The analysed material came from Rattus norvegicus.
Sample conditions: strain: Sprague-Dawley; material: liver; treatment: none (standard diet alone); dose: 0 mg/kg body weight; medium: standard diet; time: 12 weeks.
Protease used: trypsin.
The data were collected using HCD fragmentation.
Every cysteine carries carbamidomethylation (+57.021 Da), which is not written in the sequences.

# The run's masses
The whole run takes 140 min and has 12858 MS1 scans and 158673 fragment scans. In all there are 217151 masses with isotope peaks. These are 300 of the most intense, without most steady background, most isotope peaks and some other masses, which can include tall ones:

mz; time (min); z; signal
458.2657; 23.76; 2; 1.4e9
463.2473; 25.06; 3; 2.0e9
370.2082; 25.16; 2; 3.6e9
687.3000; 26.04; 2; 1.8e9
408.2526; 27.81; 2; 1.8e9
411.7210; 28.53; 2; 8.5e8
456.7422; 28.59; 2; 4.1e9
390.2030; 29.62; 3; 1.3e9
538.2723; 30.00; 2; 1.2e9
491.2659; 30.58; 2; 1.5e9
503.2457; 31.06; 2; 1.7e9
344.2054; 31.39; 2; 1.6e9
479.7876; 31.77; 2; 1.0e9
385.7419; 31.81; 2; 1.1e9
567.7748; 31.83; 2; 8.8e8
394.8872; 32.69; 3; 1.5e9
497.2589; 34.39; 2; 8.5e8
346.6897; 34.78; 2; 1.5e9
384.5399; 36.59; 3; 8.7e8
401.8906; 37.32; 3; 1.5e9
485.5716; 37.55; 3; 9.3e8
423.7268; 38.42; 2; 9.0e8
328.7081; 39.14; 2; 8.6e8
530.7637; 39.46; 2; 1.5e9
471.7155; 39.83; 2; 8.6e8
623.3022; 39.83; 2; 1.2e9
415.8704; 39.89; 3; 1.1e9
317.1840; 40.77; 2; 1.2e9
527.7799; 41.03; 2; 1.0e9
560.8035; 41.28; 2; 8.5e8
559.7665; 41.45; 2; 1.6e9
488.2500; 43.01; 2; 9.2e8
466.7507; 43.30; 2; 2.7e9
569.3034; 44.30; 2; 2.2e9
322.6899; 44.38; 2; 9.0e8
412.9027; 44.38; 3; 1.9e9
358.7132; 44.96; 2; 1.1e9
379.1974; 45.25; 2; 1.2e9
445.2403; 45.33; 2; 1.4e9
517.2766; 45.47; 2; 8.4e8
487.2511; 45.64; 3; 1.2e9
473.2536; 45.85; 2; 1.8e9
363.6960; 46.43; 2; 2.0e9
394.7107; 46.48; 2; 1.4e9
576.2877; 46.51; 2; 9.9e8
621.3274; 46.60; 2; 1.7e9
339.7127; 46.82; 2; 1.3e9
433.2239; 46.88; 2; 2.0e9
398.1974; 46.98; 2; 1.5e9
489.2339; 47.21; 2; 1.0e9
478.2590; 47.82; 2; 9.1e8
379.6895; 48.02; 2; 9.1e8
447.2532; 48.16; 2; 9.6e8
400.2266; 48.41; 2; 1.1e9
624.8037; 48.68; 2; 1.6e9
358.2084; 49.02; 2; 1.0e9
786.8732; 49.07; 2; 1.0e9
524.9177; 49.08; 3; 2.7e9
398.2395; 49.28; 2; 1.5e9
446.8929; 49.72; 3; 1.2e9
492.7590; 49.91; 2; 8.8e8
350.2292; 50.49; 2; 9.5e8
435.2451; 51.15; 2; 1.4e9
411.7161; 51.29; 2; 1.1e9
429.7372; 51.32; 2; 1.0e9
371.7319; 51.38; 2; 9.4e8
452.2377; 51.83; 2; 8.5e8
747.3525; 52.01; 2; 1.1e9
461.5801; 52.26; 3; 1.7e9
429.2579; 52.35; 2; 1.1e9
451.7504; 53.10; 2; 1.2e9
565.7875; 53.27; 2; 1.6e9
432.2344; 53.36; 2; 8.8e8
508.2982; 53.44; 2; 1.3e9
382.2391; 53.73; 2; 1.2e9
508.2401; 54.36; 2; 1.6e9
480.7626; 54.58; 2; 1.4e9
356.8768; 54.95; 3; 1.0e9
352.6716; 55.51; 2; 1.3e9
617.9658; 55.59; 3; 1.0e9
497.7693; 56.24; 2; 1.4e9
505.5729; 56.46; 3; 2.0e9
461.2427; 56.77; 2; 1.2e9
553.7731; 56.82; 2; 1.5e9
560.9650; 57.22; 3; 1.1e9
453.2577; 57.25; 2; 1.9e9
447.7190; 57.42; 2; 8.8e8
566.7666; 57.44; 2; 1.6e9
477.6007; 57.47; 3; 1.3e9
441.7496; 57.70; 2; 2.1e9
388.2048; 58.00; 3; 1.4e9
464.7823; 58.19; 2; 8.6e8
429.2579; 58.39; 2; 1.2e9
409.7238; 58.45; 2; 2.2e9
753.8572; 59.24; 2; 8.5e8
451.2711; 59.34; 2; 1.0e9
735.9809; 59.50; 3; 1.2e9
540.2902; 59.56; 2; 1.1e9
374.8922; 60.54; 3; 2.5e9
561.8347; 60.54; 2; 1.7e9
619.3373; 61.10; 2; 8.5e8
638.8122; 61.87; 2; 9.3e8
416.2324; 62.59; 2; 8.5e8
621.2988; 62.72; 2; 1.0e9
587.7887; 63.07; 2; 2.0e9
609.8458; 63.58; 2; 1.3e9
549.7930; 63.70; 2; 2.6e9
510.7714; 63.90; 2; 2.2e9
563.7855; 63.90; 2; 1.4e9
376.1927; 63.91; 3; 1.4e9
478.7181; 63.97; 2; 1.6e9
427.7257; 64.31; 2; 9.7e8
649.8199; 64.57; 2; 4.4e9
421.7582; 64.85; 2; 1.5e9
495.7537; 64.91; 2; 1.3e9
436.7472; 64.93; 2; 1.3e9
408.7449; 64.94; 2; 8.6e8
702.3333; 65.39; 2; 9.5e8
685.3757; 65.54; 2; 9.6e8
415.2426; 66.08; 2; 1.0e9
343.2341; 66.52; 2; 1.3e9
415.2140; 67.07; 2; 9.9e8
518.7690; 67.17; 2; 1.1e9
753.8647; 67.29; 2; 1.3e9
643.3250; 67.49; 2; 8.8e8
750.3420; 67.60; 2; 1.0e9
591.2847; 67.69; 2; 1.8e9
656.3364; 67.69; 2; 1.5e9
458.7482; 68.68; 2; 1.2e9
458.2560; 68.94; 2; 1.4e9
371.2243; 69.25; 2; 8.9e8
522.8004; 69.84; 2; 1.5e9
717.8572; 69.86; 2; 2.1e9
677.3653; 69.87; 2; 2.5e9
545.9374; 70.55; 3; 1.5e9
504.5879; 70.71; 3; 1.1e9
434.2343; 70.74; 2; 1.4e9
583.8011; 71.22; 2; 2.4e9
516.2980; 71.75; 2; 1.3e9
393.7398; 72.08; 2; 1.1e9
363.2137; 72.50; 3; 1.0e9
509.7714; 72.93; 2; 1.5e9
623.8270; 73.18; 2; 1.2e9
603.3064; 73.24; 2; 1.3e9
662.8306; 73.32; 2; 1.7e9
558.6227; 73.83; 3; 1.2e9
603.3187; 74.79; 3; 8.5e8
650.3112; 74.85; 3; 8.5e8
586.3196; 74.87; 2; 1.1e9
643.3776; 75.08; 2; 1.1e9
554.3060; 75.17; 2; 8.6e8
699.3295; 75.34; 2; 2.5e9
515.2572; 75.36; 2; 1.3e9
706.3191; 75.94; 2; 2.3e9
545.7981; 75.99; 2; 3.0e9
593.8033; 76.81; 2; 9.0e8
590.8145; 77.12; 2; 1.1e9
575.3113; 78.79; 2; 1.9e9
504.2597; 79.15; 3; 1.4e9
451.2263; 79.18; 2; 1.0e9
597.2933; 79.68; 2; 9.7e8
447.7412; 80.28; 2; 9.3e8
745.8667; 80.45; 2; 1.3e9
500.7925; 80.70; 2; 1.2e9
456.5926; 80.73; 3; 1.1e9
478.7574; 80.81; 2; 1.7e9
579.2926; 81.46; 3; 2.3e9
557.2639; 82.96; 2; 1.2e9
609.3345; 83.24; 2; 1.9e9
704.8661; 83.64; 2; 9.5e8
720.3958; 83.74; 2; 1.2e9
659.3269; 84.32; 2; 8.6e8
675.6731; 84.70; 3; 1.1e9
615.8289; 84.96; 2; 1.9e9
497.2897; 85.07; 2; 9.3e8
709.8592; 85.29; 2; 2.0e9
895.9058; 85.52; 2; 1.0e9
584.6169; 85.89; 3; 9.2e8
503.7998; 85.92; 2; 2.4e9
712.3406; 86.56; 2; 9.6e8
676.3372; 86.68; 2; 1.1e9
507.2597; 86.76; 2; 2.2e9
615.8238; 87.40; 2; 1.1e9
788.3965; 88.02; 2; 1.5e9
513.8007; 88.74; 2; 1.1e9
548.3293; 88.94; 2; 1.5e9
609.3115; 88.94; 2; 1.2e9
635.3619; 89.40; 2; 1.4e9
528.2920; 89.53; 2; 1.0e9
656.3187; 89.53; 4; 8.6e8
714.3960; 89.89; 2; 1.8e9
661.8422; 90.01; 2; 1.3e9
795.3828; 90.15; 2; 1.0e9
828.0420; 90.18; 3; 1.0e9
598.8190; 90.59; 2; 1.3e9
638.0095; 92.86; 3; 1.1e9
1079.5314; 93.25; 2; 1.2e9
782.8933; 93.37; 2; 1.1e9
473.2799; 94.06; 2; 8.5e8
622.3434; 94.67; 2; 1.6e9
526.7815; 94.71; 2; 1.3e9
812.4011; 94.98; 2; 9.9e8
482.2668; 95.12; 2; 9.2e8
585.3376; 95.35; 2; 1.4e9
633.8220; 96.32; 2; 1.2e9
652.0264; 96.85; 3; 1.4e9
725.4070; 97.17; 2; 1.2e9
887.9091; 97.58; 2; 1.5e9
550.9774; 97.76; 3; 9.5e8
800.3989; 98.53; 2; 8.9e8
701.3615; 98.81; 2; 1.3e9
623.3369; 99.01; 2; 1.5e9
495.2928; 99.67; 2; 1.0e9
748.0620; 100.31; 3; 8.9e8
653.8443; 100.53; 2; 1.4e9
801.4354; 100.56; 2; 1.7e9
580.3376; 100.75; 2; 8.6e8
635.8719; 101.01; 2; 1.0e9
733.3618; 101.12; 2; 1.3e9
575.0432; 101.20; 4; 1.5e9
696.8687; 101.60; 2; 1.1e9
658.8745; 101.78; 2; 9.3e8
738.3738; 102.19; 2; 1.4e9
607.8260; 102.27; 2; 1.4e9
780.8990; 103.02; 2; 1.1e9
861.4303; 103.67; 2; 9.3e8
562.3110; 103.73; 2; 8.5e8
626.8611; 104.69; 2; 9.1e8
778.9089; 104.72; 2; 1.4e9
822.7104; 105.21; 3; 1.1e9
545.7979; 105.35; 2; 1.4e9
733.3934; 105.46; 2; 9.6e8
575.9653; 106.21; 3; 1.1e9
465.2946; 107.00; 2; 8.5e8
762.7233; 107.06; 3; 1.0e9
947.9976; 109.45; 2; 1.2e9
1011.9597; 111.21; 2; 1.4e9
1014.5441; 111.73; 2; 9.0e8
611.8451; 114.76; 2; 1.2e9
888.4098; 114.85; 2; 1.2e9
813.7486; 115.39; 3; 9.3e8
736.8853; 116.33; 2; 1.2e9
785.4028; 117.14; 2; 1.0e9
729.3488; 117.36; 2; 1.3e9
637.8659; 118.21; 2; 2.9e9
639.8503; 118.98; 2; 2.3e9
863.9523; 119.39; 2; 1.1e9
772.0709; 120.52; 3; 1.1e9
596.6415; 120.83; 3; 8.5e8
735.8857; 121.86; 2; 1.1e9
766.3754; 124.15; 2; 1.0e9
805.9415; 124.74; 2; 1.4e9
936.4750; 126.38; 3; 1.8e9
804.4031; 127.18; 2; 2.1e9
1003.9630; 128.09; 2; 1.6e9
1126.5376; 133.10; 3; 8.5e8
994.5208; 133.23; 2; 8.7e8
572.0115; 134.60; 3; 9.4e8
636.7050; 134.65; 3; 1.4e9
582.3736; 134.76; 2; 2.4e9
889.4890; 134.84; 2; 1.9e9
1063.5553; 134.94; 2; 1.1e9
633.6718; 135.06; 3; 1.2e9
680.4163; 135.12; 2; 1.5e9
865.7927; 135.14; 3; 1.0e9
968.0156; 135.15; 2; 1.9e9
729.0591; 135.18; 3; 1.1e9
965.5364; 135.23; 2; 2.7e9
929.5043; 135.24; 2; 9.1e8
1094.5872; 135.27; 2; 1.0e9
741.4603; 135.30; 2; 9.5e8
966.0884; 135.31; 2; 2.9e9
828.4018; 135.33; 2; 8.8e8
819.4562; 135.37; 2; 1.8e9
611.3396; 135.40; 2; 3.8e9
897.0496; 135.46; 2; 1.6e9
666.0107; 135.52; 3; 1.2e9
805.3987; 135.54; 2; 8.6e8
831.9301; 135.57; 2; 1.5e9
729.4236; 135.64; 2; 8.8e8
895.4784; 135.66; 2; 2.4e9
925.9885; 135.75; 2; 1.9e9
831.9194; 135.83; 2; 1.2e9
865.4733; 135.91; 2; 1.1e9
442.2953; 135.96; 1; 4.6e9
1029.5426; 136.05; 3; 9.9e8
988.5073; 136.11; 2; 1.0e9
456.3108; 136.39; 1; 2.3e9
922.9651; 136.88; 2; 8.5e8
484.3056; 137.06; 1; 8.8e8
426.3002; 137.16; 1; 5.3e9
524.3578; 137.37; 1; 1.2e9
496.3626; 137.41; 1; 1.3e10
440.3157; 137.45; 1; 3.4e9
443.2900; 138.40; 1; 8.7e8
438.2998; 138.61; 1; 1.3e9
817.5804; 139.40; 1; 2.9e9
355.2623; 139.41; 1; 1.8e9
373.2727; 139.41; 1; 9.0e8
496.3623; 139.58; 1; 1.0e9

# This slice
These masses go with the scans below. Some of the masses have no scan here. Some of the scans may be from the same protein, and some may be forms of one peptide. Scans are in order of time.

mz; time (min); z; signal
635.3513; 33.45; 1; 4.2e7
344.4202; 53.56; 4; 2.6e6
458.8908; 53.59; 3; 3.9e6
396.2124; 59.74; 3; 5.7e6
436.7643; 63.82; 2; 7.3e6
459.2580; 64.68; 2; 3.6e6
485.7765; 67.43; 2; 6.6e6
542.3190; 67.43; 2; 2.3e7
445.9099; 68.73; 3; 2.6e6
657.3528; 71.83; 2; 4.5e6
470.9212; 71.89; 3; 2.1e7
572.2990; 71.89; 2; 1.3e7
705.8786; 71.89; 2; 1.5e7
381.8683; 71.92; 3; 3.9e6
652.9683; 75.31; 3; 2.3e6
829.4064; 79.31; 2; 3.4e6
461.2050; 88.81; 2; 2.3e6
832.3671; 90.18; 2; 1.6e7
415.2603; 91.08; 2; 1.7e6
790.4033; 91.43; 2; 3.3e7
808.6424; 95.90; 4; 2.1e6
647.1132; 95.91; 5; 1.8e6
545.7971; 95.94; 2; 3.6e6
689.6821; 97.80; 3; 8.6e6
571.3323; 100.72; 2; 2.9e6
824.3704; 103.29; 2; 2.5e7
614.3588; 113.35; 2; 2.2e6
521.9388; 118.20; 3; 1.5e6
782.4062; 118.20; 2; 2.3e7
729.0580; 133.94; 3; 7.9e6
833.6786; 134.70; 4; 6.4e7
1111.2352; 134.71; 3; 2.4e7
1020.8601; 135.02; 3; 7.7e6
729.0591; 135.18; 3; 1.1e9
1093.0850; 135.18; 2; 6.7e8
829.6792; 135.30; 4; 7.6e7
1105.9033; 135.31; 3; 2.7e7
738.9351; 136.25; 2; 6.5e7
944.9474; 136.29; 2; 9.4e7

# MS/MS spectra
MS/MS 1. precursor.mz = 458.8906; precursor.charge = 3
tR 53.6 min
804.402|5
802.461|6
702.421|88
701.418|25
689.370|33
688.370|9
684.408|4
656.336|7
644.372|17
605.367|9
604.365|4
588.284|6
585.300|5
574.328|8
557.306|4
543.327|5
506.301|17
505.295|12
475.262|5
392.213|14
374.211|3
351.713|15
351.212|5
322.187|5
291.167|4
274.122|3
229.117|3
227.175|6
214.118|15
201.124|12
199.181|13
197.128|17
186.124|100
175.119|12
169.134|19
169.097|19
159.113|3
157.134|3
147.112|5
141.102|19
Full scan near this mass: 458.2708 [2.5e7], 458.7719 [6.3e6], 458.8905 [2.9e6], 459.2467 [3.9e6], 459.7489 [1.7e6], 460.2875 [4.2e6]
First choice: AIRDEAMEHFR
Estimated confidence: 0.90
From: Complex I intermediate-associated protein 30, mitochondrial (Ndufaf1, A6HPG9)
Annotated peaks: {"175.12": "y1+", "656.34": "b6+", "588.28": "y4+", "322.19": "y2+", "585.30": "b5+", "557.31": "a5+", "157.13": "a2+"}
Probably co-isolated: NVPVITGSK/2 at m/z 457.77, with y1+ 147.11, b2+ 214.12, y3+ 291.17, y4+ 392.21, y5+ 505.30, y6+ 604.37, y7+ 701.42

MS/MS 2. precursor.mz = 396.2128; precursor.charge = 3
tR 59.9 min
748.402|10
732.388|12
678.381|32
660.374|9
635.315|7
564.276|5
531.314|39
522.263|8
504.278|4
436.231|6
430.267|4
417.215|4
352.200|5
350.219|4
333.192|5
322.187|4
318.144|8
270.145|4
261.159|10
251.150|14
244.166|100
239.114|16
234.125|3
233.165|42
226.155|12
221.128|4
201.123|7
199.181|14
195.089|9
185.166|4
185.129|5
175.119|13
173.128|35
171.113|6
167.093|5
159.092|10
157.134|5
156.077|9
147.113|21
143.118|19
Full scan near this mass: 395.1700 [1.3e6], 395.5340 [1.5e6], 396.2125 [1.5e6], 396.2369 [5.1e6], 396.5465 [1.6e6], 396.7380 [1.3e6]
First choice: SITHLASGSWK
Estimated confidence: 0.99
From: Alkylglycerol monooxygenase (Agmo, A0JPQ8)
Annotated peaks: {"173.13": "a2+", "147.11": "y1+", "748.40": "y7+", "159.09": "immonium W", "635.32": "y6+", "201.12": "b2+", "564.28": "y5+", "333.19": "y2+"}

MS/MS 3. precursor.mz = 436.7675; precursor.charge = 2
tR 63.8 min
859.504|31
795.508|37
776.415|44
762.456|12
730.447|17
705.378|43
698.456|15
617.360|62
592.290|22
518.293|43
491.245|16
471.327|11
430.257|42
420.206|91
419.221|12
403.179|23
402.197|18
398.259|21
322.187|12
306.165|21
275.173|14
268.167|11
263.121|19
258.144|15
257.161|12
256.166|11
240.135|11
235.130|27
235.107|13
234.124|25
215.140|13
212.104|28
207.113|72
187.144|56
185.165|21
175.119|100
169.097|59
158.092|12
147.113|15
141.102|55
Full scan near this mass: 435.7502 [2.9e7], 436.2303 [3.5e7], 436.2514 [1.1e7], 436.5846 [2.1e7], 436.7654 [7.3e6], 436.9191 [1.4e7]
First choice: AAIVETLR
Estimated confidence: 0.90
From: Alkylglycerol monooxygenase (Agmo, A0JPQ8)
Annotated peaks: {"175.12": "y1+", "617.36": "y5+", "518.29": "y4+", "730.45": "y6+", "158.09": "y1-NH3+", "256.17": "b3+"}

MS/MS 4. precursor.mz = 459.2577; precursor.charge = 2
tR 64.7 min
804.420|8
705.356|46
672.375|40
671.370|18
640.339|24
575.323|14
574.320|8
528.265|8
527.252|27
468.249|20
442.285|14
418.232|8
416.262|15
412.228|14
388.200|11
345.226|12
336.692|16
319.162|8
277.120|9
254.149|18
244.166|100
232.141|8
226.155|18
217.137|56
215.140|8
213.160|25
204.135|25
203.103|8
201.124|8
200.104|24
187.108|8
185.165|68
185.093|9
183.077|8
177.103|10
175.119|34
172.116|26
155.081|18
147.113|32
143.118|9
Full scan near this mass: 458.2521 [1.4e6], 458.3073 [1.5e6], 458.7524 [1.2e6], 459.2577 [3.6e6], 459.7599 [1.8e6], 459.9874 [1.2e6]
First choice: LVAQFDPK
Estimated confidence: 0.98
From: histidine--tRNA ligase (Hars2, F1M9C9)
Annotated peaks: {"244.17": "y2+", "185.17": "a2+", "705.36": "y6+", "147.11": "y1+", "213.16": "b2+", "226.16": "y2-H2O+", "804.42": "y7+"}

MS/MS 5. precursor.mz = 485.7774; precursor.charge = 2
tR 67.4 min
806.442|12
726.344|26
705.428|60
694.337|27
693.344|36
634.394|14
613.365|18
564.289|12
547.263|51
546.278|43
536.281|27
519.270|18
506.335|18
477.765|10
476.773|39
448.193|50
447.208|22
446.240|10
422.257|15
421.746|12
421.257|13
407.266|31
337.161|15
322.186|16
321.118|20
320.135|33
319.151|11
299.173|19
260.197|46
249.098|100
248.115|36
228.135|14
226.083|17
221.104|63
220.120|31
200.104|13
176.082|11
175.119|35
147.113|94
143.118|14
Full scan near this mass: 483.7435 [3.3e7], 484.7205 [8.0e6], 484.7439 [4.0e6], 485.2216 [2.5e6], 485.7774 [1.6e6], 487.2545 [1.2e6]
First choice: QHAQVFLK
Estimated confidence: 0.99
From: Cystathionine gamma-lyase (Cth, P18757)
Annotated peaks: {"249.10": "b2-NH3+", "147.11": "y1+", "705.43": "y6+", "547.26": "b5-NH3+", "448.19": "b4-NH3+", "260.20": "y2+", "546.28": "b5-H2O+", "476.77": "p-H2O++", "693.34": "b6-H2O+", "248.12": "b2-H2O+", "320.14": "b3-NH3+", "407.27": "y3+", "694.34": "b6-NH3+", "447.21": "b4-H2O+", "299.17": "internal AQV", "506.34": "y4+", "337.16": "b3+", "634.39": "y5+", "228.14": "internal QV", "200.10": "internal AQ", "564.29": "b5+", "421.75": "y7++", "319.15": "b3-H2O+", "446.24": "internal AQVF"}

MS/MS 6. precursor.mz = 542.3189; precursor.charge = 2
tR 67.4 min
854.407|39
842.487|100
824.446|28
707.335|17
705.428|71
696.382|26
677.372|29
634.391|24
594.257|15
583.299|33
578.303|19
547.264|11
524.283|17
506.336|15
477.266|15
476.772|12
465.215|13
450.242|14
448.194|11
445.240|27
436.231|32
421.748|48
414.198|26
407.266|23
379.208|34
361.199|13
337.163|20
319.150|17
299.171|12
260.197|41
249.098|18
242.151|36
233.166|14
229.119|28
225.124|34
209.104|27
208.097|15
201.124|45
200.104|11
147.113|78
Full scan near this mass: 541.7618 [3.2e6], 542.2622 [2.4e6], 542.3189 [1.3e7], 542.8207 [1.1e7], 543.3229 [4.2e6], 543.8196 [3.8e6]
Compared with scan 5, the neutral mass is about 113.08 Da heavier. The two peak together, so the shorter may have broken off the longer in the ion source. Recurring here: that scan's y1+, y2+, y3+, y4+, y5+, y6+ and y7++. Moved by the same mass: that scan's b3+ to 450.24 (b4+ here), b5+ to 677.37 (b6+ here).
First choice: LQHAQVFLK
Estimated confidence: 0.99
From: Cystathionine gamma-lyase (Cth, P18757)
Annotated peaks: {"842.49": "y7+", "147.11": "y1+", "705.43": "y6+", "421.75": "y7++", "260.20": "y2+", "242.15": "b2+", "225.12": "b2-NH3+", "379.21": "b3+", "436.23": "internal HAQV", "677.37": "b6+", "824.45": "b7+", "209.10": "internal HA", "634.39": "y5+", "407.27": "y3+", "337.16": "internal QHA", "578.30": "b5+", "477.27": "y8-NH3++", "506.34": "y4+", "450.24": "b4+", "361.20": "b3-H2O+", "299.17": "internal AQV", "200.10": "internal AQ"}

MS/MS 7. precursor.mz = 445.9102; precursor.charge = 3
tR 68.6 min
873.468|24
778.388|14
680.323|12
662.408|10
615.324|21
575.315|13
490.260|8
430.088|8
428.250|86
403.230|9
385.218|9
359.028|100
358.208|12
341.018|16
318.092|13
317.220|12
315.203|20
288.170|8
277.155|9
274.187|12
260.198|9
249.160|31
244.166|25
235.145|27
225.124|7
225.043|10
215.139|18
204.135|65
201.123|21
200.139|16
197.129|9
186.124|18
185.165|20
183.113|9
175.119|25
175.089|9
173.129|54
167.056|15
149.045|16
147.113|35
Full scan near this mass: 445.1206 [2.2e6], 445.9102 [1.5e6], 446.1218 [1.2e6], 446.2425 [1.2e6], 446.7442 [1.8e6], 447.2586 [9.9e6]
First choice: VYSLSDDLKPAK
Estimated confidence: 0.90
From: Complement C5 (C5, P08650)
Annotated peaks: {"147.11": "y1+", "235.15": "a2+", "873.47": "y8+", "201.12": "y2-NH3+", "315.20": "y3+", "200.14": "y2-H2O+"}

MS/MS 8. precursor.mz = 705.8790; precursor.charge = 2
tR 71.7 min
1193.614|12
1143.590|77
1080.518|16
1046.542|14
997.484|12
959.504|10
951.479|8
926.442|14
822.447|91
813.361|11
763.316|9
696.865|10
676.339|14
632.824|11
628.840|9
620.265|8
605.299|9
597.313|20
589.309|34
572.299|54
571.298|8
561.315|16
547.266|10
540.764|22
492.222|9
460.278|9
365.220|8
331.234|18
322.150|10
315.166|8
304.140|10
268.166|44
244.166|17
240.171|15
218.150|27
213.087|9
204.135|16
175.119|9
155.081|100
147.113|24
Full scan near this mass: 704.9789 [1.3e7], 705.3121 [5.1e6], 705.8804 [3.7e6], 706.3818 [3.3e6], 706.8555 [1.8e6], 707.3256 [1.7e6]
First choice: PGLPSHPQHELAK
Estimated confidence: 0.99
From: Cystathionine gamma-lyase (Cth, P18757)
Annotated peaks: {"155.08": "b2+", "822.45": "y7+", "1143.59": "y10+", "572.30": "y10++", "268.17": "b3+", "589.31": "b6+", "218.15": "y2+", "147.11": "y1+", "540.76": "b10++", "331.23": "y3+", "561.32": "a6+", "1080.52": "b10+", "240.17": "a3+", "676.34": "internal PQHELA", "1046.54": "y9+", "1193.61": "b11+", "632.82": "b12++", "322.15": "internal PSH", "304.14": "internal PSH-H2O", "547.27": "internal PSHPQ", "959.50": "y8+", "460.28": "y4+", "628.84": "y11++", "492.22": "internal PQHE", "571.30": "b6-H2O+", "951.48": "b9+", "365.22": "b4+"}

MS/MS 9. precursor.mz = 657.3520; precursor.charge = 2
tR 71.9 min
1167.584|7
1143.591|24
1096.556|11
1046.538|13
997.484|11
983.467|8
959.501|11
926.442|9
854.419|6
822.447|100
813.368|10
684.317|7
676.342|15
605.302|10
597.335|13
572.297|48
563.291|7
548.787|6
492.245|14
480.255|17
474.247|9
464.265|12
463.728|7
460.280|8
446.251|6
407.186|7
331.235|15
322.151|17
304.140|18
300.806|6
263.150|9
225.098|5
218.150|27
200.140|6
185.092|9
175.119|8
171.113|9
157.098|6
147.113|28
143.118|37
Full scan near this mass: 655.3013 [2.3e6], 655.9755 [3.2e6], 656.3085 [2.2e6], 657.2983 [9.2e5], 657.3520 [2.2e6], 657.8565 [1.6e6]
Relative to scan 8, this peptide measures about 97.05 Da lighter. Shared peaks include that scan's y2+, y3+, y4+, y7+, y8+, y9+, y10+ and y10++. Moved by the same mass, divided by the ion's charge: that scan's b3+ to 171.11 (b2+ here), b9+ to 854.42 (b8+ here), b10+ to 983.47 (b9+ here), b10++ to 492.25 (b9++ here), b11+ to 1096.56 (b10+ here).
First choice: GLPSHPQHELAK
Estimated confidence: 0.99
From: Cystathionine gamma-lyase (Cth, P18757)
Annotated peaks: {"822.45": "y7+", "572.30": "y10++", "143.12": "a2+", "147.11": "y1+", "218.15": "y2+", "1143.59": "y10+", "304.14": "internal PSH-H2O", "480.26": "y8++", "322.15": "internal PSH", "331.24": "y3+", "676.34": "internal PQHELA", "492.25": "b9++", "1046.54": "y9+", "597.34": "y5+", "959.50": "y8+", "1096.56": "b10+", "605.30": "internal PQHEL", "474.25": "b5-H2O+", "171.11": "b2+", "185.09": "internal PS", "460.28": "y4+", "983.47": "b9+", "563.29": "y10-H2O++", "1167.58": "b11+", "684.32": "internal PSHPQH", "200.14": "y2-H2O+", "548.79": "b10++", "157.10": "internal PS-CO", "854.42": "b8+", "225.10": "internal SH"}

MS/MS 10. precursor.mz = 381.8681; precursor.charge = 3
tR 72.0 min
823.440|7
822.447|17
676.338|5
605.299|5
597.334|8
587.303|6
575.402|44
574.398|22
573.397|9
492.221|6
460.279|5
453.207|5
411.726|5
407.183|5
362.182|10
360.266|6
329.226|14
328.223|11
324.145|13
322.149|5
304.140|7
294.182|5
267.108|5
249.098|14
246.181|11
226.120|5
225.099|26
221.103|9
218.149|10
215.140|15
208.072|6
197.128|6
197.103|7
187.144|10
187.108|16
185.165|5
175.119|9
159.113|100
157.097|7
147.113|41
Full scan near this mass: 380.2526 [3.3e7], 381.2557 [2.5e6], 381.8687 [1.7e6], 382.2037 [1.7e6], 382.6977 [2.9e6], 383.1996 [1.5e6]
Compared with scan 9, this peptide measures about 170.11 Da lighter. The peaks in common include that scan's y1+, y2+, y4+, y5+ and y7+. Shifted by that mass, divided by the ion's charge: that scan's b9++ to 407.18 (b7++ here).
First choice: PSHPQHELAK
Estimated confidence: 0.99
From: Cystathionine gamma-lyase (Cth, P18757)
Annotated peaks: {"147.11": "y1+", "822.45": "y7+", "218.15": "y2+", "597.33": "y5+", "304.14": "b3-H2O+", "157.10": "a2+", "492.22": "internal PQHE", "605.30": "internal PQHEL", "460.28": "y4+", "411.73": "y7++", "322.15": "b3+", "676.34": "internal PQHELA", "407.18": "b7++"}

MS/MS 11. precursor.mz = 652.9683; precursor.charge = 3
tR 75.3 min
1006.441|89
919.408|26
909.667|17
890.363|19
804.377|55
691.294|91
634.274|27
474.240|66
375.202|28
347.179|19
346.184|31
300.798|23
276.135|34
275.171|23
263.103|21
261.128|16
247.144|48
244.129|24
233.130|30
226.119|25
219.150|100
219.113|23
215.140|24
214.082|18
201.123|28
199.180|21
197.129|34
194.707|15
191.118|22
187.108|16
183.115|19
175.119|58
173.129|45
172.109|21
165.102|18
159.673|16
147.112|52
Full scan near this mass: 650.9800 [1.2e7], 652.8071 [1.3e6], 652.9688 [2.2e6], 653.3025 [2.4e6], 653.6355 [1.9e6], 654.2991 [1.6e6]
First choice: VFQAFDDKSDLGCGAGGGR
Estimated confidence: 0.99
From: Complement C5 (C5, P08650)
Annotated peaks: {"219.15": "a2+", "691.29": "y8+", "1006.44": "y11+", "474.24": "y6+", "175.12": "y1+", "804.38": "y9+", "247.14": "b2+", "276.14": "internal FQ", "346.18": "y4+", "375.20": "b3+", "634.27": "y7+", "919.41": "y10+", "244.13": "internal DK", "219.11": "internal AF", "191.12": "internal AF-CO", "263.10": "internal FD"}

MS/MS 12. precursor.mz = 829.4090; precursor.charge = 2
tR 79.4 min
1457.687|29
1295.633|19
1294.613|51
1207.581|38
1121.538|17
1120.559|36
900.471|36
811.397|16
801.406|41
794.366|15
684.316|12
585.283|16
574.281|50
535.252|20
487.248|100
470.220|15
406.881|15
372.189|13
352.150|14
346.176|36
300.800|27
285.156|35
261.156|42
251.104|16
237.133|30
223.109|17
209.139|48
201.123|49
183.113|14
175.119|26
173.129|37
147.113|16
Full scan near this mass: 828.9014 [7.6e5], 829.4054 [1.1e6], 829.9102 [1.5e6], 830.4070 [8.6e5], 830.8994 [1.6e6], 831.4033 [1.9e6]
First choice: VTYSSGYVNLSPENK
Estimated confidence: 0.99
From: Complement C5 (C5, P08650)
Annotated peaks: {"487.25": "y4+", "1294.61": "y12+", "574.28": "y5+", "201.12": "b2+", "261.16": "y2+", "801.41": "y7+", "1207.58": "y11+", "173.13": "a2+", "346.18": "b3-H2O+", "1120.56": "y10+", "900.47": "y8+", "1457.69": "y13+", "223.11": "internal YS-CO", "251.10": "internal YS", "147.11": "y1+", "470.22": "y4-NH3+", "183.11": "b2-H2O+", "352.15": "internal TYS", "372.19": "y3-H2O+"}

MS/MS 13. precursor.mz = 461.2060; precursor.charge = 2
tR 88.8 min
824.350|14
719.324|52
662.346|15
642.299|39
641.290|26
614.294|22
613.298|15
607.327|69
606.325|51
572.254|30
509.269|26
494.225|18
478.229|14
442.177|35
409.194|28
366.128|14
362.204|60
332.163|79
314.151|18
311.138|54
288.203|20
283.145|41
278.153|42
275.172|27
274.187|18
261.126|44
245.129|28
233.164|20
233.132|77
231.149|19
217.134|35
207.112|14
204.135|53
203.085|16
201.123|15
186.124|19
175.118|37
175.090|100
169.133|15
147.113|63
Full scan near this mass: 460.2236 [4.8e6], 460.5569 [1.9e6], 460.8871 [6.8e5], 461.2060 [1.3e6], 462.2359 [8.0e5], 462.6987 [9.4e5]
First choice: AMFYMMK
Estimated confidence: 0.99
From: Alkylglycerol monooxygenase (Agmo, A0JPQ8)
Annotated peaks: {"175.09": "a2+", "147.11": "y1+", "719.32": "y5+", "261.13": "y2-NH3+", "278.15": "y2+", "442.18": "internal MFY", "572.25": "y4+", "409.19": "y3+", "203.09": "b2+"}

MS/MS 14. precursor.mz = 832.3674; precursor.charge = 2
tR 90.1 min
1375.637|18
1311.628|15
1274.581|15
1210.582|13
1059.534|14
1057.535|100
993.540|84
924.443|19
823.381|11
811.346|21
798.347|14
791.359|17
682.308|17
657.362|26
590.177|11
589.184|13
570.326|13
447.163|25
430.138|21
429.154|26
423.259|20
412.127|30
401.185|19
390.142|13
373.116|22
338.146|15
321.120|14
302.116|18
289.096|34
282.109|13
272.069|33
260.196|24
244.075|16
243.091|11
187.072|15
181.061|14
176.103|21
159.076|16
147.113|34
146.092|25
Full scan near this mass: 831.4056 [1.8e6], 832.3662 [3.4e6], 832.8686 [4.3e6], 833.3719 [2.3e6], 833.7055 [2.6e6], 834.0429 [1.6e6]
First choice: QCTGCPGM[+15.9949]VSFYIK
Estimated confidence: 0.99
From: Cystathionine gamma-lyase (Cth, P18757)
Annotated peaks: {"1057.54": "y9+", "993.54": "y9-CH4SO+", "289.10": "b2+", "147.11": "y1+", "272.07": "b2-NH3+", "657.36": "y5+", "429.15": "b4-H2O+", "447.16": "b4+", "260.20": "y2+", "373.12": "b3-NH3+", "430.14": "b4-NH3+", "423.26": "y3+", "401.19": "internal PGM[+15.9949]V", "302.12": "internal PGM[+15.9949]", "1375.64": "y12+", "159.08": "internal TG", "1311.63": "y12-CH4SO+", "1274.58": "y11+", "1210.58": "y11-CH4SO+", "390.14": "b3+", "589.18": "b5-H2O+", "570.33": "y4+"}

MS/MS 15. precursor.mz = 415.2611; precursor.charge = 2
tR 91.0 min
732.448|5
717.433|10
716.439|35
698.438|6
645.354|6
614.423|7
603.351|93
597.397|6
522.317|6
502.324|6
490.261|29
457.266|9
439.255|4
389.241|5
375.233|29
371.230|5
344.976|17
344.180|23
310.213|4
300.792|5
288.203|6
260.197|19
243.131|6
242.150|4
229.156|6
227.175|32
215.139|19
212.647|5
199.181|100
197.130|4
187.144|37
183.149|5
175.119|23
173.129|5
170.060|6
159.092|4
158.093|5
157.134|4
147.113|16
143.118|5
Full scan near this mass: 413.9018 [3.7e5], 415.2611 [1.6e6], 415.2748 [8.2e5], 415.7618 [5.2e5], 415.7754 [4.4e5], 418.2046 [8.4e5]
First choice: LLIDSLR
Estimated confidence: 0.45
Runners-up: IILDSIR 0.45
From: Alpha-1,6-mannosyl-glycoprotein 2-beta-N-acetylglucosaminyltransferase (Mgat2, Q09326)
Annotated peaks for the leading candidate: {"199.18": "a2+", "603.35": "y5+", "227.18": "b2+", "375.23": "y3+", "490.26": "y4+", "175.12": "y1+", "288.20": "y2+", "158.09": "y1-NH3+"}

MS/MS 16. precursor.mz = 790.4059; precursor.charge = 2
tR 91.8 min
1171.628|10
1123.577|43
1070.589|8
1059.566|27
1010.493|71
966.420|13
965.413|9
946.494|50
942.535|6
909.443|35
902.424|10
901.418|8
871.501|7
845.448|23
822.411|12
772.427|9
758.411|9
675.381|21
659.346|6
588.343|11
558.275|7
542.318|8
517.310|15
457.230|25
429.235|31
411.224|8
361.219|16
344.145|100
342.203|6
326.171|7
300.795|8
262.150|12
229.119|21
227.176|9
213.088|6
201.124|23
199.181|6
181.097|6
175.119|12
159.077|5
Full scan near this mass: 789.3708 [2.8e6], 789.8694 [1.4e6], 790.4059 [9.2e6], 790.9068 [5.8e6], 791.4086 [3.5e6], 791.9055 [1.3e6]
First choice: LDDILTSM[+15.9949]SAGVVSR
Estimated confidence: 0.99
From: Alkylglycerol monooxygenase (Agmo, A0JPQ8)
Annotated peaks: {"344.15": "b3+", "1010.49": "y10+", "946.49": "y10-CH4SO+", "1123.58": "y11+", "909.44": "y9+", "429.24": "a4+", "457.23": "b4+", "201.12": "a2+", "845.45": "y9-CH4SO+", "229.12": "b2+", "675.38": "y7+", "361.22": "y3+", "517.31": "y5+", "262.15": "y2+", "175.12": "y1+", "822.41": "y8+", "588.34": "y6+", "227.18": "internal IL", "758.41": "y8-CH4SO+", "342.20": "internal DIL", "199.18": "internal IL-CO", "159.08": "internal SA"}
Probably co-isolated: M[+15.9949]PYTQAVINEIQR/2 at m/z 789.90, with y5+ 659.35, y6+ 772.43, y7+ 871.50, y8+ 942.54, y9+ 1070.59

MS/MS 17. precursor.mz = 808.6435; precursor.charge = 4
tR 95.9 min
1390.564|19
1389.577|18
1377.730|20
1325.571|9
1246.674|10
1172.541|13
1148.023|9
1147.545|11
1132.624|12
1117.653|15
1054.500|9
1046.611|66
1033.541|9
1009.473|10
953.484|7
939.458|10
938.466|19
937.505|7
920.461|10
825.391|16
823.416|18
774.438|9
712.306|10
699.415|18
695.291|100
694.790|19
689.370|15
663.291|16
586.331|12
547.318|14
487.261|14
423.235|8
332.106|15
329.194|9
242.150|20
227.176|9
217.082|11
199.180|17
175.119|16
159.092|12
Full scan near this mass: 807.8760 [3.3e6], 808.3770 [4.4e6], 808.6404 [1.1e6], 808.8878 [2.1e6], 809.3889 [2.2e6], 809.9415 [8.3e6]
First choice: M[+15.9949]AHEINIIWAAHQAHHSSEDYNLSTALR
Estimated confidence: 0.90
From: Alkylglycerol monooxygenase (Agmo, A0JPQ8)
Annotated peaks: {"695.29": "b6-NH3+", "938.47": "b8+", "825.39": "b7+", "175.12": "y1+", "332.11": "internal SED", "547.32": "y5+", "159.09": "immonium W", "1147.55": "y20++", "712.31": "b6+", "920.46": "b8-H2O+", "1148.02": "b20++", "774.44": "y7+", "1054.50": "y19++", "937.51": "y8+"}

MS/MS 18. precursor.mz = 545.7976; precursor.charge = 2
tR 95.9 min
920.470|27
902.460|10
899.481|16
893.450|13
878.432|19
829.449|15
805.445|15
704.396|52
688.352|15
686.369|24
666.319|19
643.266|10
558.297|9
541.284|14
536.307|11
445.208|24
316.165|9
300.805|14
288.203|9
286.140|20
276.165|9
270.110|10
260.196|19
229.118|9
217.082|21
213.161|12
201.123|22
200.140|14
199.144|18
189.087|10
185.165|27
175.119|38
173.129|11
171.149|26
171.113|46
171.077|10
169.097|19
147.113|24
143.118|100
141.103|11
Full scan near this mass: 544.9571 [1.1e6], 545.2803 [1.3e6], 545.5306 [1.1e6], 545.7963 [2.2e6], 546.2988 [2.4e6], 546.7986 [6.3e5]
First choice: GLDTPAFELK
Estimated confidence: 0.90
From: histidine--tRNA ligase (Hars2, F1M9C9)
Annotated peaks: {"143.12": "a2+", "704.40": "y6+", "171.11": "b2+", "920.47": "y8+", "147.11": "y1+", "445.21": "internal PAFE", "201.12": "internal LD-CO", "217.08": "internal DT", "286.14": "b3+", "169.10": "internal PA", "260.20": "y2+", "805.45": "y7+", "141.10": "internal PA-CO", "536.31": "y4+", "189.09": "internal DT-CO", "902.46": "y8-H2O+", "316.17": "internal PAF", "229.12": "internal LD"}

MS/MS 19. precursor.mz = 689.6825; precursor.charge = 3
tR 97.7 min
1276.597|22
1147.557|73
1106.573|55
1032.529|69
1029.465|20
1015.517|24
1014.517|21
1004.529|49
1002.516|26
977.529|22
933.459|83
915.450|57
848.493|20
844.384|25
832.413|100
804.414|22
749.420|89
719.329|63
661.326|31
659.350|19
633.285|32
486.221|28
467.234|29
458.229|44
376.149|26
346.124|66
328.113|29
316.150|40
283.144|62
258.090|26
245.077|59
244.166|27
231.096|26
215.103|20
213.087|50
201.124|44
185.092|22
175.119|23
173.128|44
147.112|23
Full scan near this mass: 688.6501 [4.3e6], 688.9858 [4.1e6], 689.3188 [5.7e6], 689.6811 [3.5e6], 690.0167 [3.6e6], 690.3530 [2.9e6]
First choice: PSETAFQTVEEVPDYVKK
Estimated confidence: 0.90
From: Alkylglycerol monooxygenase (Agmo, A0JPQ8)
Annotated peaks: {"749.42": "y6+", "933.46": "y16-NH3++", "1106.57": "y9+", "633.29": "b6+", "486.22": "b5+", "376.15": "internal PDY", "844.38": "b8-H2O+", "147.11": "y1+", "185.09": "b2+", "977.53": "y8+", "848.49": "y7+"}

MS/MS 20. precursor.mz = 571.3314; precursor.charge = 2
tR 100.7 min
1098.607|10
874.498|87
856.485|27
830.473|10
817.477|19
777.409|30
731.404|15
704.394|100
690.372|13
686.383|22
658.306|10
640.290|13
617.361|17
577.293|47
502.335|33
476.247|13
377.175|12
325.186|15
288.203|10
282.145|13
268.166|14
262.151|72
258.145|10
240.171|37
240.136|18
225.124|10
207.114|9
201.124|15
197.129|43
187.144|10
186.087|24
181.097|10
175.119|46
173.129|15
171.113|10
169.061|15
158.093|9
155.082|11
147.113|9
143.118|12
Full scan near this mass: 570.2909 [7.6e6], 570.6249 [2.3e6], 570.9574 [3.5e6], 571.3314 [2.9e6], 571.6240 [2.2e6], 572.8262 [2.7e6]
First choice: AT[-18.0106]LGISDTLIR
Estimated confidence: 0.85
From: Cystathionine gamma-lyase (Cth, P18757)
Annotated peaks: {"704.39": "y6+", "874.50": "y8+", "175.12": "y1+", "197.13": "internal T[-18.0106]L", "240.17": "a3+", "502.34": "y4+", "856.49": "y8-H2O+", "686.38": "y6-H2O+", "817.48": "y7+", "240.14": "internal GIS-H2O", "617.36": "y5+", "173.13": "internal IS-CO", "325.19": "b4+", "201.12": "internal IS", "268.17": "b3+", "143.12": "internal LG-CO", "155.08": "b2+", "171.11": "internal LG", "258.15": "internal GIS", "288.20": "y2+", "158.09": "y1-NH3+"}

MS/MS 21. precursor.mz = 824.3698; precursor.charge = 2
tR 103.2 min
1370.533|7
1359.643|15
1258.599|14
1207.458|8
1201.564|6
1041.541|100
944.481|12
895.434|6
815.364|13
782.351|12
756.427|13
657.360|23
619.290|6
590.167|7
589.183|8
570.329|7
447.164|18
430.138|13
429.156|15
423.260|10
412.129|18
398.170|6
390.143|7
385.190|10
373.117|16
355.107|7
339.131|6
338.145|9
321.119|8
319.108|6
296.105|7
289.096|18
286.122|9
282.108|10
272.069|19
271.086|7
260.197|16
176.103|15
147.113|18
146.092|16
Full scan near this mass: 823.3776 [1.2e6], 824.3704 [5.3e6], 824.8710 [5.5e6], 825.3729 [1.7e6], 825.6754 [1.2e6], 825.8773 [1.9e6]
Against scan 14, the neutral mass is about 16.00 Da lighter. Recurring here: that scan's b2+, b3+, b4+, y1+, y2+, y3+, y4+ and y5+. Moved by the same mass: that scan's y9+ to 1041.54, y11+ to 1258.60, y12+ to 1359.64.
First choice: QCTGCPGMVSFYIK
Estimated confidence: 0.99
From: Cystathionine gamma-lyase (Cth, P18757)
Annotated peaks: {"1041.54": "y9+", "657.36": "y5+", "272.07": "b2-NH3+", "289.10": "b2+", "447.16": "b4+", "147.11": "y1+", "373.12": "b3-NH3+", "260.20": "y2+", "1359.64": "y12+", "429.16": "b4-H2O+", "1258.60": "y11+", "815.36": "p-H2O++", "430.14": "b4-NH3+", "756.43": "y6+", "944.48": "y8+", "423.26": "y3+", "385.19": "internal PGMV", "286.12": "internal PGM", "1207.46": "b11-H2O+", "589.18": "b5-H2O+", "570.33": "y4+", "390.14": "b3+", "271.09": "b2-H2O+", "590.17": "b5-NH3+", "1370.53": "b12-H2O+", "398.17": "internal SFY", "619.29": "internal PGMVSF", "319.11": "internal CTG", "1201.56": "y10+"}

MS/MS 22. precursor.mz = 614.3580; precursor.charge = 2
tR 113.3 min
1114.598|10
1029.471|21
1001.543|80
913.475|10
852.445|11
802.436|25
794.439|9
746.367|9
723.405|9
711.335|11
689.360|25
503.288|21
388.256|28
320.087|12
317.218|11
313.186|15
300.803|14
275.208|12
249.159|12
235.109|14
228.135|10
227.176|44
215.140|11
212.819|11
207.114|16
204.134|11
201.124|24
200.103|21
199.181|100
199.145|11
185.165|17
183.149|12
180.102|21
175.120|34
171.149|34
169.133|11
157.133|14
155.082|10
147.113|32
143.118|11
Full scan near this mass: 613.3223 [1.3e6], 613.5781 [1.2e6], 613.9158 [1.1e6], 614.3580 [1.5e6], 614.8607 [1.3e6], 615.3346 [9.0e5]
First choice: IIAQLWDAGIK
Estimated confidence: 0.99
From: histidine--tRNA ligase (Hars2, F1M9C9)
Annotated peaks: {"199.18": "a2+", "1001.54": "y9+", "227.18": "b2+", "147.11": "y1+", "388.26": "y4+", "689.36": "y6+", "503.29": "y5+", "200.10": "internal AQ", "313.19": "internal IAQ", "317.22": "y3+", "913.48": "y8-NH3+"}

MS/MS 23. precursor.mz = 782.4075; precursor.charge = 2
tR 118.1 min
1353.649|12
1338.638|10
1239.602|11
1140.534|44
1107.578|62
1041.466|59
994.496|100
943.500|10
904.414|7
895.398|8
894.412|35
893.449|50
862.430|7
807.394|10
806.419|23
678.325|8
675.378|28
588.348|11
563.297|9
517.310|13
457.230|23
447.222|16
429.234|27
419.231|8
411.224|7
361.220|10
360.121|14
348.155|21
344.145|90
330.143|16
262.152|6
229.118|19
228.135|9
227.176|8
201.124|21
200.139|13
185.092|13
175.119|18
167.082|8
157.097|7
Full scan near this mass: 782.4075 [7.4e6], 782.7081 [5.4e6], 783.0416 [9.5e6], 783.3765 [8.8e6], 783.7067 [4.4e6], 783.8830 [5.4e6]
Relative to scan 16, this peptide measures about 16.00 Da lighter. Shared peaks include scan 16's b3+, b4+, y1+, y2+, y3+, y5+, y6+ and y7+. Moved by the same mass: that scan's y8+ to 806.42, y9+ to 893.45, y10+ to 994.50, y11+ to 1107.58.
First choice: LDDILTSMSAGVVSR
Estimated confidence: 0.99
From: Alkylglycerol monooxygenase (Agmo, A0JPQ8)
Annotated peaks: {"994.50": "y10+", "344.15": "b3+", "1107.58": "y11+", "893.45": "y9+", "675.38": "y7+", "429.23": "a4+", "806.42": "y8+", "457.23": "b4+", "201.12": "a2+", "229.12": "b2+", "175.12": "y1+", "517.31": "y5+", "588.35": "y6+", "361.22": "y3+", "228.14": "internal AGV", "227.18": "internal IL", "157.10": "internal GV", "262.15": "y2+"}

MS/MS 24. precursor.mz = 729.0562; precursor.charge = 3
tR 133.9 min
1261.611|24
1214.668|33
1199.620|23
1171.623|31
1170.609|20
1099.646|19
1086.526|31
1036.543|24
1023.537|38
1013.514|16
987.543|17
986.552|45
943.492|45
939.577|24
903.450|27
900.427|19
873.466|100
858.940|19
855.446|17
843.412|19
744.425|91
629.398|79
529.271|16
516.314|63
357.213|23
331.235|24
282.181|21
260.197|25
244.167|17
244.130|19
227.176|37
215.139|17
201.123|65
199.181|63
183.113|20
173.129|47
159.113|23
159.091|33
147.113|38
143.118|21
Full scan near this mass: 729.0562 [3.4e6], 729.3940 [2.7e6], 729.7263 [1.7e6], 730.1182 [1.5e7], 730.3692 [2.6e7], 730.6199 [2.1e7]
First choice: LSVGLEDEKDLLEDLGQALK
Estimated confidence: 0.99
From: Cystathionine gamma-lyase (Cth, P18757)
Annotated peaks: {"873.47": "y8+", "744.43": "y7+", "629.40": "y6+", "201.12": "b2+", "516.31": "y5+", "199.18": "internal LL-CO", "173.13": "a2+", "943.49": "y17++", "986.55": "y9+", "147.11": "y1+", "227.18": "internal LL", "1214.67": "y11+", "1086.53": "b10+", "1171.62": "a11+", "260.20": "y2+", "1036.54": "y19++", "331.24": "y3+", "357.21": "b4+", "1199.62": "b11+", "282.18": "b3-H2O+", "183.11": "b2-H2O+", "1099.65": "y10+", "244.13": "internal KD", "843.41": "b8+"}

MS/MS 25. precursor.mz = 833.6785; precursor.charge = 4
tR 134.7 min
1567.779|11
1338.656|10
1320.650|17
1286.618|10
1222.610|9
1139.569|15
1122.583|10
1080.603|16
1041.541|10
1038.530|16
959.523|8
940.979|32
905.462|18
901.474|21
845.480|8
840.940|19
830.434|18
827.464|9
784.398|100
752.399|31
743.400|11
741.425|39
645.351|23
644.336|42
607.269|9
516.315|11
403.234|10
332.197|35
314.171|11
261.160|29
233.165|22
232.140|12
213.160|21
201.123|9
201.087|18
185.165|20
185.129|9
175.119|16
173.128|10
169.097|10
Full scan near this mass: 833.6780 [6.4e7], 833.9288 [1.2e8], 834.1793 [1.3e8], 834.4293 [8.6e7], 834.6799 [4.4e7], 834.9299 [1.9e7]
First choice: LFALAESLGGYESLAELPAIM[+15.9949]THASVPEKDR
Estimated confidence: 0.99
From: Cystathionine gamma-lyase (Cth, P18757)
Annotated peaks: {"784.40": "y14++", "644.34": "y5+", "332.20": "b3+", "940.98": "y17++", "752.40": "y14-CH4SO++", "261.16": "b2+", "233.17": "a2+", "901.47": "y8+", "840.94": "y15++", "201.09": "internal AE", "830.43": "y7+", "905.46": "y16++", "1320.65": "b13-H2O+", "175.12": "y1+", "1038.53": "y9+", "1139.57": "y10+", "516.32": "b5+", "314.17": "internal LAE", "743.40": "y6+", "1567.78": "y14+", "1122.58": "b11+", "403.23": "internal FALA", "1286.62": "y11+", "1338.66": "b13+", "173.13": "internal SL-CO", "169.10": "internal PA", "1222.61": "y11-CH4SO+", "827.46": "b8-H2O+", "201.12": "internal SL", "185.13": "internal AL", "959.52": "b10+", "845.48": "b8+"}

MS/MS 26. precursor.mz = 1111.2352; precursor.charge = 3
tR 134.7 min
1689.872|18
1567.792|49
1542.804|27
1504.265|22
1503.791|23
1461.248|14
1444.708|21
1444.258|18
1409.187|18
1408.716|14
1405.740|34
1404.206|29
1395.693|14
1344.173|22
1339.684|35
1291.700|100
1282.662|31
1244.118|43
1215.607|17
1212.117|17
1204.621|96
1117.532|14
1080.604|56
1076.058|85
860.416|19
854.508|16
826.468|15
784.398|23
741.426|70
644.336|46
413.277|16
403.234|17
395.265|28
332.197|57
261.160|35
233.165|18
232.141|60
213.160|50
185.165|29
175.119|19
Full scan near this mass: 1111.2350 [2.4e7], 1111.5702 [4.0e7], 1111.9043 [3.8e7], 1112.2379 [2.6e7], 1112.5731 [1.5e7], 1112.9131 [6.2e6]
Same neutral mass as scan 25, in a different charge state and at about the same time. Recurring here: scan 25's b2+, b3+, y1+, y5+, y14+ and y14++.
First choice: LFALAESLGGYESLAELPAIM[+15.9949]THASVPEKDR
Estimated confidence: 0.90
From: Cystathionine gamma-lyase (Cth, P18757)
Annotated peaks: {"332.20": "b3+", "1567.79": "y14+", "644.34": "y5+", "1244.12": "y23++", "261.16": "b2+", "395.27": "internal LPAI", "784.40": "y14++", "1503.79": "y14-CH4SO+", "1344.17": "y25++", "175.12": "y1+", "233.17": "a2+", "1215.61": "y22++", "1212.12": "y23-CH4SO++", "403.23": "internal FALA"}

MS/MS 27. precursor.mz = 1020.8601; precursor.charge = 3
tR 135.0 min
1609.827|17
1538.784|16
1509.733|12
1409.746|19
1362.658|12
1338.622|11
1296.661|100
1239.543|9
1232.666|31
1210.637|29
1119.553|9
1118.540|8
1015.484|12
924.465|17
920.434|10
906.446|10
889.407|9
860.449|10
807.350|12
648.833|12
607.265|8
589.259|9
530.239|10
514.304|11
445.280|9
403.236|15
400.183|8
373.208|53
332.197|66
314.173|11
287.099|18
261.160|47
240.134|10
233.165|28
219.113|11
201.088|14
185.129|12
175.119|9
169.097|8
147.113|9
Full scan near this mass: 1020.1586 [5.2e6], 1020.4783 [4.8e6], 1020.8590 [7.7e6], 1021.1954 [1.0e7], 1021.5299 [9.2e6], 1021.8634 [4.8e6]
Against scan 26, this peptide measures about 271.13 Da lighter. Shared peaks include that scan's b2+ and b3+. Moved by the same mass, divided by the ion's charge: that scan's y5+ to 373.21 (y3+ here), y14+ to 1296.66 (y12+ here), y14++ to 648.83 (y12++ here).
First choice: LFALAESLGGYESLAELPAIM[+15.9949]THASVPEK
Estimated confidence: 0.90
From: Cystathionine gamma-lyase (Cth, P18757)
Annotated peaks: {"1296.66": "y12+", "332.20": "b3+", "373.21": "y3+", "261.16": "b2+", "1232.67": "y12-CH4SO+", "233.17": "a2+", "1409.75": "y13+", "1609.83": "y15+", "1538.78": "y14+", "403.24": "internal FALA", "201.09": "internal AE", "1015.48": "y9+", "185.13": "internal AL", "648.83": "y12++", "314.17": "internal LAE", "219.11": "internal FA", "147.11": "y1+", "445.28": "b4+", "169.10": "internal PA"}

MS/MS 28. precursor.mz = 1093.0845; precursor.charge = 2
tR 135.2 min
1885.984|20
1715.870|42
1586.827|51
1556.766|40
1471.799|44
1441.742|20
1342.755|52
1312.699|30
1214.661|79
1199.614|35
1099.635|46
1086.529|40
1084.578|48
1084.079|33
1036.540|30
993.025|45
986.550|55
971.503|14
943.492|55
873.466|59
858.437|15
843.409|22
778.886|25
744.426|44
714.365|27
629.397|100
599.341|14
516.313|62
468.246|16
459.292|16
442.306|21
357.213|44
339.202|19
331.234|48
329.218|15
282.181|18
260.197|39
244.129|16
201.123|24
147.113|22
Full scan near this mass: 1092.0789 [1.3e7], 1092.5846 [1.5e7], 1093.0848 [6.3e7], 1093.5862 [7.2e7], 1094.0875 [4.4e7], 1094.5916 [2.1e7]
The same neutral mass as scan 24, in a different charge state. Recurring here: scan 24's y6+, y7+, y8+, y9+, y10+, y11+, y17++ and y19++.
First choice: LSVGLEDEKDLLEDLGQALK
Estimated confidence: 0.99
From: Cystathionine gamma-lyase (Cth, P18757)
Annotated peaks: {"629.40": "y6+", "1214.66": "y11+", "516.31": "y5+", "873.47": "y8+", "986.55": "y9+", "943.49": "y17++", "1342.76": "y12+", "1586.83": "y14+", "1084.58": "p-NH3++", "331.23": "y3+", "1099.64": "y10+", "993.03": "y18++", "744.43": "y7+", "1471.80": "y13+", "357.21": "b4+", "1715.87": "y15+", "1556.77": "b14+", "1086.53": "b10+", "260.20": "y2+", "1199.61": "b11+", "1084.08": "p-H2O++", "1036.54": "y19++", "1312.70": "b12+", "714.37": "b7+", "778.89": "b14++", "201.12": "b2+", "843.41": "b8+", "147.11": "y1+", "1885.98": "y17+", "1441.74": "b13+", "339.20": "b4-H2O+", "282.18": "b3-H2O+", "459.29": "y4+", "244.13": "internal KD", "329.22": "a4+", "858.44": "y15++", "971.50": "b9+", "599.34": "b6+"}

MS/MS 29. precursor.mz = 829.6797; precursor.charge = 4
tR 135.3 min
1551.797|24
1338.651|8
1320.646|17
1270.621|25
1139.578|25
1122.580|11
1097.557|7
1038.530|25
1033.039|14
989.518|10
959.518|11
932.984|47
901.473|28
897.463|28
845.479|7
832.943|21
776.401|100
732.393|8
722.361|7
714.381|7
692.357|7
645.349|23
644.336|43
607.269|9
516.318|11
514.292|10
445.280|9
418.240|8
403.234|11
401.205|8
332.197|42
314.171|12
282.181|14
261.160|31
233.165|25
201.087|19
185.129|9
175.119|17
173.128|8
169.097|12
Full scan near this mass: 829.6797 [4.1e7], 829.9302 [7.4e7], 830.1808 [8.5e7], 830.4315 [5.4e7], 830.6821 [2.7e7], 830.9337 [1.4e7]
Against scan 26, this peptide measures about 15.99 Da lighter. The peaks in common include that scan's b2+, b3+, y1+ and y5+. Moved by the same mass, divided by the ion's charge: that scan's y14+ to 1551.80, y14++ to 776.40.
First choice: LFALAESLGGYESLAELPAIMTHASVPEKDR
Estimated confidence: 0.99
From: Cystathionine gamma-lyase (Cth, P18757)
Annotated peaks: {"776.40": "y14++", "932.98": "y17++", "644.34": "y5+", "332.20": "b3+", "261.16": "b2+", "897.46": "y16++", "901.47": "y8+", "233.17": "a2+", "1270.62": "y11+", "1139.58": "y10+", "1038.53": "y9+", "1551.80": "y14+", "832.94": "y15++", "201.09": "internal AE", "1320.65": "b13-H2O+", "175.12": "y1+", "1033.04": "y19++", "282.18": "internal LPA", "314.17": "internal LAE", "169.10": "internal PA", "959.52": "b10+", "1122.58": "b11+", "403.23": "internal FALA", "516.32": "b5+", "989.52": "y18++", "445.28": "b4+", "185.13": "internal AL", "1338.65": "b13+", "401.21": "internal LAES", "732.39": "b7+", "418.24": "y3+", "845.48": "b8+", "714.38": "b7-H2O+", "692.36": "y12++", "1097.56": "y20++"}

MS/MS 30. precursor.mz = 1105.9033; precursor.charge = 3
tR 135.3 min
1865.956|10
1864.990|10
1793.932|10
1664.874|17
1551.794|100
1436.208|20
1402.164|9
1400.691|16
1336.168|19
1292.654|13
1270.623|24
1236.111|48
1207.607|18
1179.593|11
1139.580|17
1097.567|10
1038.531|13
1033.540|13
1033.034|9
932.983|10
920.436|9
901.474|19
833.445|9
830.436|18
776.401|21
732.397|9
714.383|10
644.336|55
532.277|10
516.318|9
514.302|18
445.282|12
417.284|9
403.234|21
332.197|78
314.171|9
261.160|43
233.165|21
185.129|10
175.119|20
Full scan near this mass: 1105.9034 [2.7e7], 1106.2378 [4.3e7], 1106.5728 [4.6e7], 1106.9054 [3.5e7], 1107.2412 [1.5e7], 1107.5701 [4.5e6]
Same neutral mass as scan 29, at another charge and at about the same time. The peaks in common include that scan's y9+, y10+, y11+, y14+, y14++, y17++, y19++ and y20++.
First choice: LFALAESLGGYESLAELPAIMTHASVPEKDR
Estimated confidence: 0.99
From: Cystathionine gamma-lyase (Cth, P18757)
Annotated peaks: {"1551.79": "y14+", "332.20": "b3+", "644.34": "y5+", "1236.11": "y23++", "261.16": "b2+", "1270.62": "y11+", "776.40": "y14++", "403.23": "internal FALA", "233.17": "a2+", "1436.21": "y27++", "175.12": "y1+", "901.47": "y8+", "1336.17": "y25++", "830.44": "y7+", "1207.61": "y22++", "1139.58": "y10+", "1664.87": "y15+", "1400.69": "y26++", "1033.54": "y19++ isotope", "1038.53": "y9+", "1292.65": "y24++", "445.28": "b4+", "1793.93": "y16+", "1097.57": "y20++", "932.98": "y17++", "714.38": "b7-H2O+", "185.13": "internal AL", "516.32": "b5+", "732.40": "b7+", "417.28": "a4+", "1033.03": "y19++", "314.17": "internal LAE"}

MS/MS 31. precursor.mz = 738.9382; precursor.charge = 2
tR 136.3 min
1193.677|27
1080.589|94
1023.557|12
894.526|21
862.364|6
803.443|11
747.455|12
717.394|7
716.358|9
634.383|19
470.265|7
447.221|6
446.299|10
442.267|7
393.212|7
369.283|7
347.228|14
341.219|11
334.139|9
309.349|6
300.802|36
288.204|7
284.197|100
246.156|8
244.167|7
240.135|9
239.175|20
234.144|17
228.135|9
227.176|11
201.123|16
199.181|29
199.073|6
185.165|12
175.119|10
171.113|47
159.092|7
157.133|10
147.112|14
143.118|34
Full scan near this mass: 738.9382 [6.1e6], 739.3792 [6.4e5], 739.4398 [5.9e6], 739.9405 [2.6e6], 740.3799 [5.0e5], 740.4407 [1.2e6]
First choice: GLLIGEFLSTVLSK
Estimated confidence: 0.99
From: Complement C5 (C5, P08650)
Annotated peaks: {"284.20": "b3+", "1080.59": "y10+", "171.11": "b2+", "143.12": "a2+", "199.18": "internal LL-CO", "1193.68": "y11+", "894.53": "y8+", "634.38": "y6+", "234.14": "y2+", "201.12": "internal LS", "147.11": "y1+", "347.23": "y3+", "1023.56": "y9+", "747.46": "y7+", "227.18": "internal LL", "446.30": "y4+", "334.14": "internal GEF", "447.22": "internal IGEF"}

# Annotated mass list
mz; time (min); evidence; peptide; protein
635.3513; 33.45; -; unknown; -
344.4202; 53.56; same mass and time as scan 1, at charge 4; AIRDEAMEHFR; Ndufaf1
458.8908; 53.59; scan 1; AIRDEAMEHFR; Ndufaf1
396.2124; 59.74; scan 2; SITHLASGSWK; Agmo
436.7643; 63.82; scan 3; AAIVETLR; Agmo
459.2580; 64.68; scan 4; LVAQFDPK; Hars2
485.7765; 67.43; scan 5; QHAQVFLK; Cth
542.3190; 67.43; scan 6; LQHAQVFLK; Cth
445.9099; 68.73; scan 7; VYSLSDDLKPAK; C5
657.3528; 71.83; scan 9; GLPSHPQHELAK; Cth
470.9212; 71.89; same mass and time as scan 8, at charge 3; PGLPSHPQHELAK; Cth
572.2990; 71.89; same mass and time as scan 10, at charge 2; PSHPQHELAK; Cth
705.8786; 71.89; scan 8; PGLPSHPQHELAK; Cth
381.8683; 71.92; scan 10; PSHPQHELAK; Cth
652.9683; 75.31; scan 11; VFQAFDDKSDLGCGAGGGR; C5
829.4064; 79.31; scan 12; VTYSSGYVNLSPENK; C5
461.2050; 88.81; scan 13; AMFYMMK; Agmo
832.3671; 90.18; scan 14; QCTGCPGM[+15.9949]VSFYIK; Cth
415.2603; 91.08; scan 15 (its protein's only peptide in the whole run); LLIDSLR (I or L uncertain); Mgat2 (rests on one peptide)
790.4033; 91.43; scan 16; LDDILTSM[+15.9949]SAGVVSR; Agmo
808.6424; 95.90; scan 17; M[+15.9949]AHEINIIWAAHQAHHSSEDYNLSTALR; Agmo
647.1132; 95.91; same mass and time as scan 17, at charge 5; M[+15.9949]AHEINIIWAAHQAHHSSEDYNLSTALR; Agmo
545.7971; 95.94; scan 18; GLDTPAFELK; Hars2
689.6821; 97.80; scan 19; PSETAFQTVEEVPDYVKK; Agmo
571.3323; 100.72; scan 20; AT[-18.0106]LGISDTLIR; Cth
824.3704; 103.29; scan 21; QCTGCPGMVSFYIK; Cth
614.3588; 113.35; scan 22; IIAQLWDAGIK; Hars2
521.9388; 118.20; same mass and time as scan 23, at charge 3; LDDILTSMSAGVVSR; Agmo
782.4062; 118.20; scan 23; LDDILTSMSAGVVSR; Agmo
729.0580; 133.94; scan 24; LSVGLEDEKDLLEDLGQALK; Cth
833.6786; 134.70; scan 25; LFALAESLGGYESLAELPAIM[+15.9949]THASVPEKDR; Cth
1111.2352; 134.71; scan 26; LFALAESLGGYESLAELPAIM[+15.9949]THASVPEKDR; Cth
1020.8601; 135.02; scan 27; LFALAESLGGYESLAELPAIM[+15.9949]THASVPEK; Cth
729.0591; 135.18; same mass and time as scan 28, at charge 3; LSVGLEDEKDLLEDLGQALK; Cth
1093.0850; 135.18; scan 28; LSVGLEDEKDLLEDLGQALK; Cth
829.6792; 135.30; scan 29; LFALAESLGGYESLAELPAIMTHASVPEKDR; Cth
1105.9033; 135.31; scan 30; LFALAESLGGYESLAELPAIMTHASVPEKDR; Cth
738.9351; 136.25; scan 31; GLLIGEFLSTVLSK; C5
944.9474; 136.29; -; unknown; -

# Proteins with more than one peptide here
- Scans 2, 3, 13, 16, 17, 19 and 23: 6 peptides of Alkylglycerol monooxygenase (Agmo, A0JPQ8). These scans cover residues 18-42, 69-83, 134-161, 389-396 and 435-445 of its 447 residues.
- Scans 4, 18 and 22: 3 peptides of histidine--tRNA ligase (Hars2, F1M9C9). These scans cover residues 93-102, 368-375 and 429-439 of its 507 residues.
- Scans 5, 6, 8, 9, 10, 14, 20, 21, 24, 25, 26, 27, 28, 29 and 30: 10 peptides of Cystathionine gamma-lyase (Cth, P18757). These scans cover residues 291-303, 305-318, 321-329 and 333-394 of its 398 residues.
- Scans 7, 11, 12 and 31: 4 peptides of Complement C5 (C5, P08650). These scans cover residues 64-78, 145-156, 623-641 and 985-998 of its 1681 residues.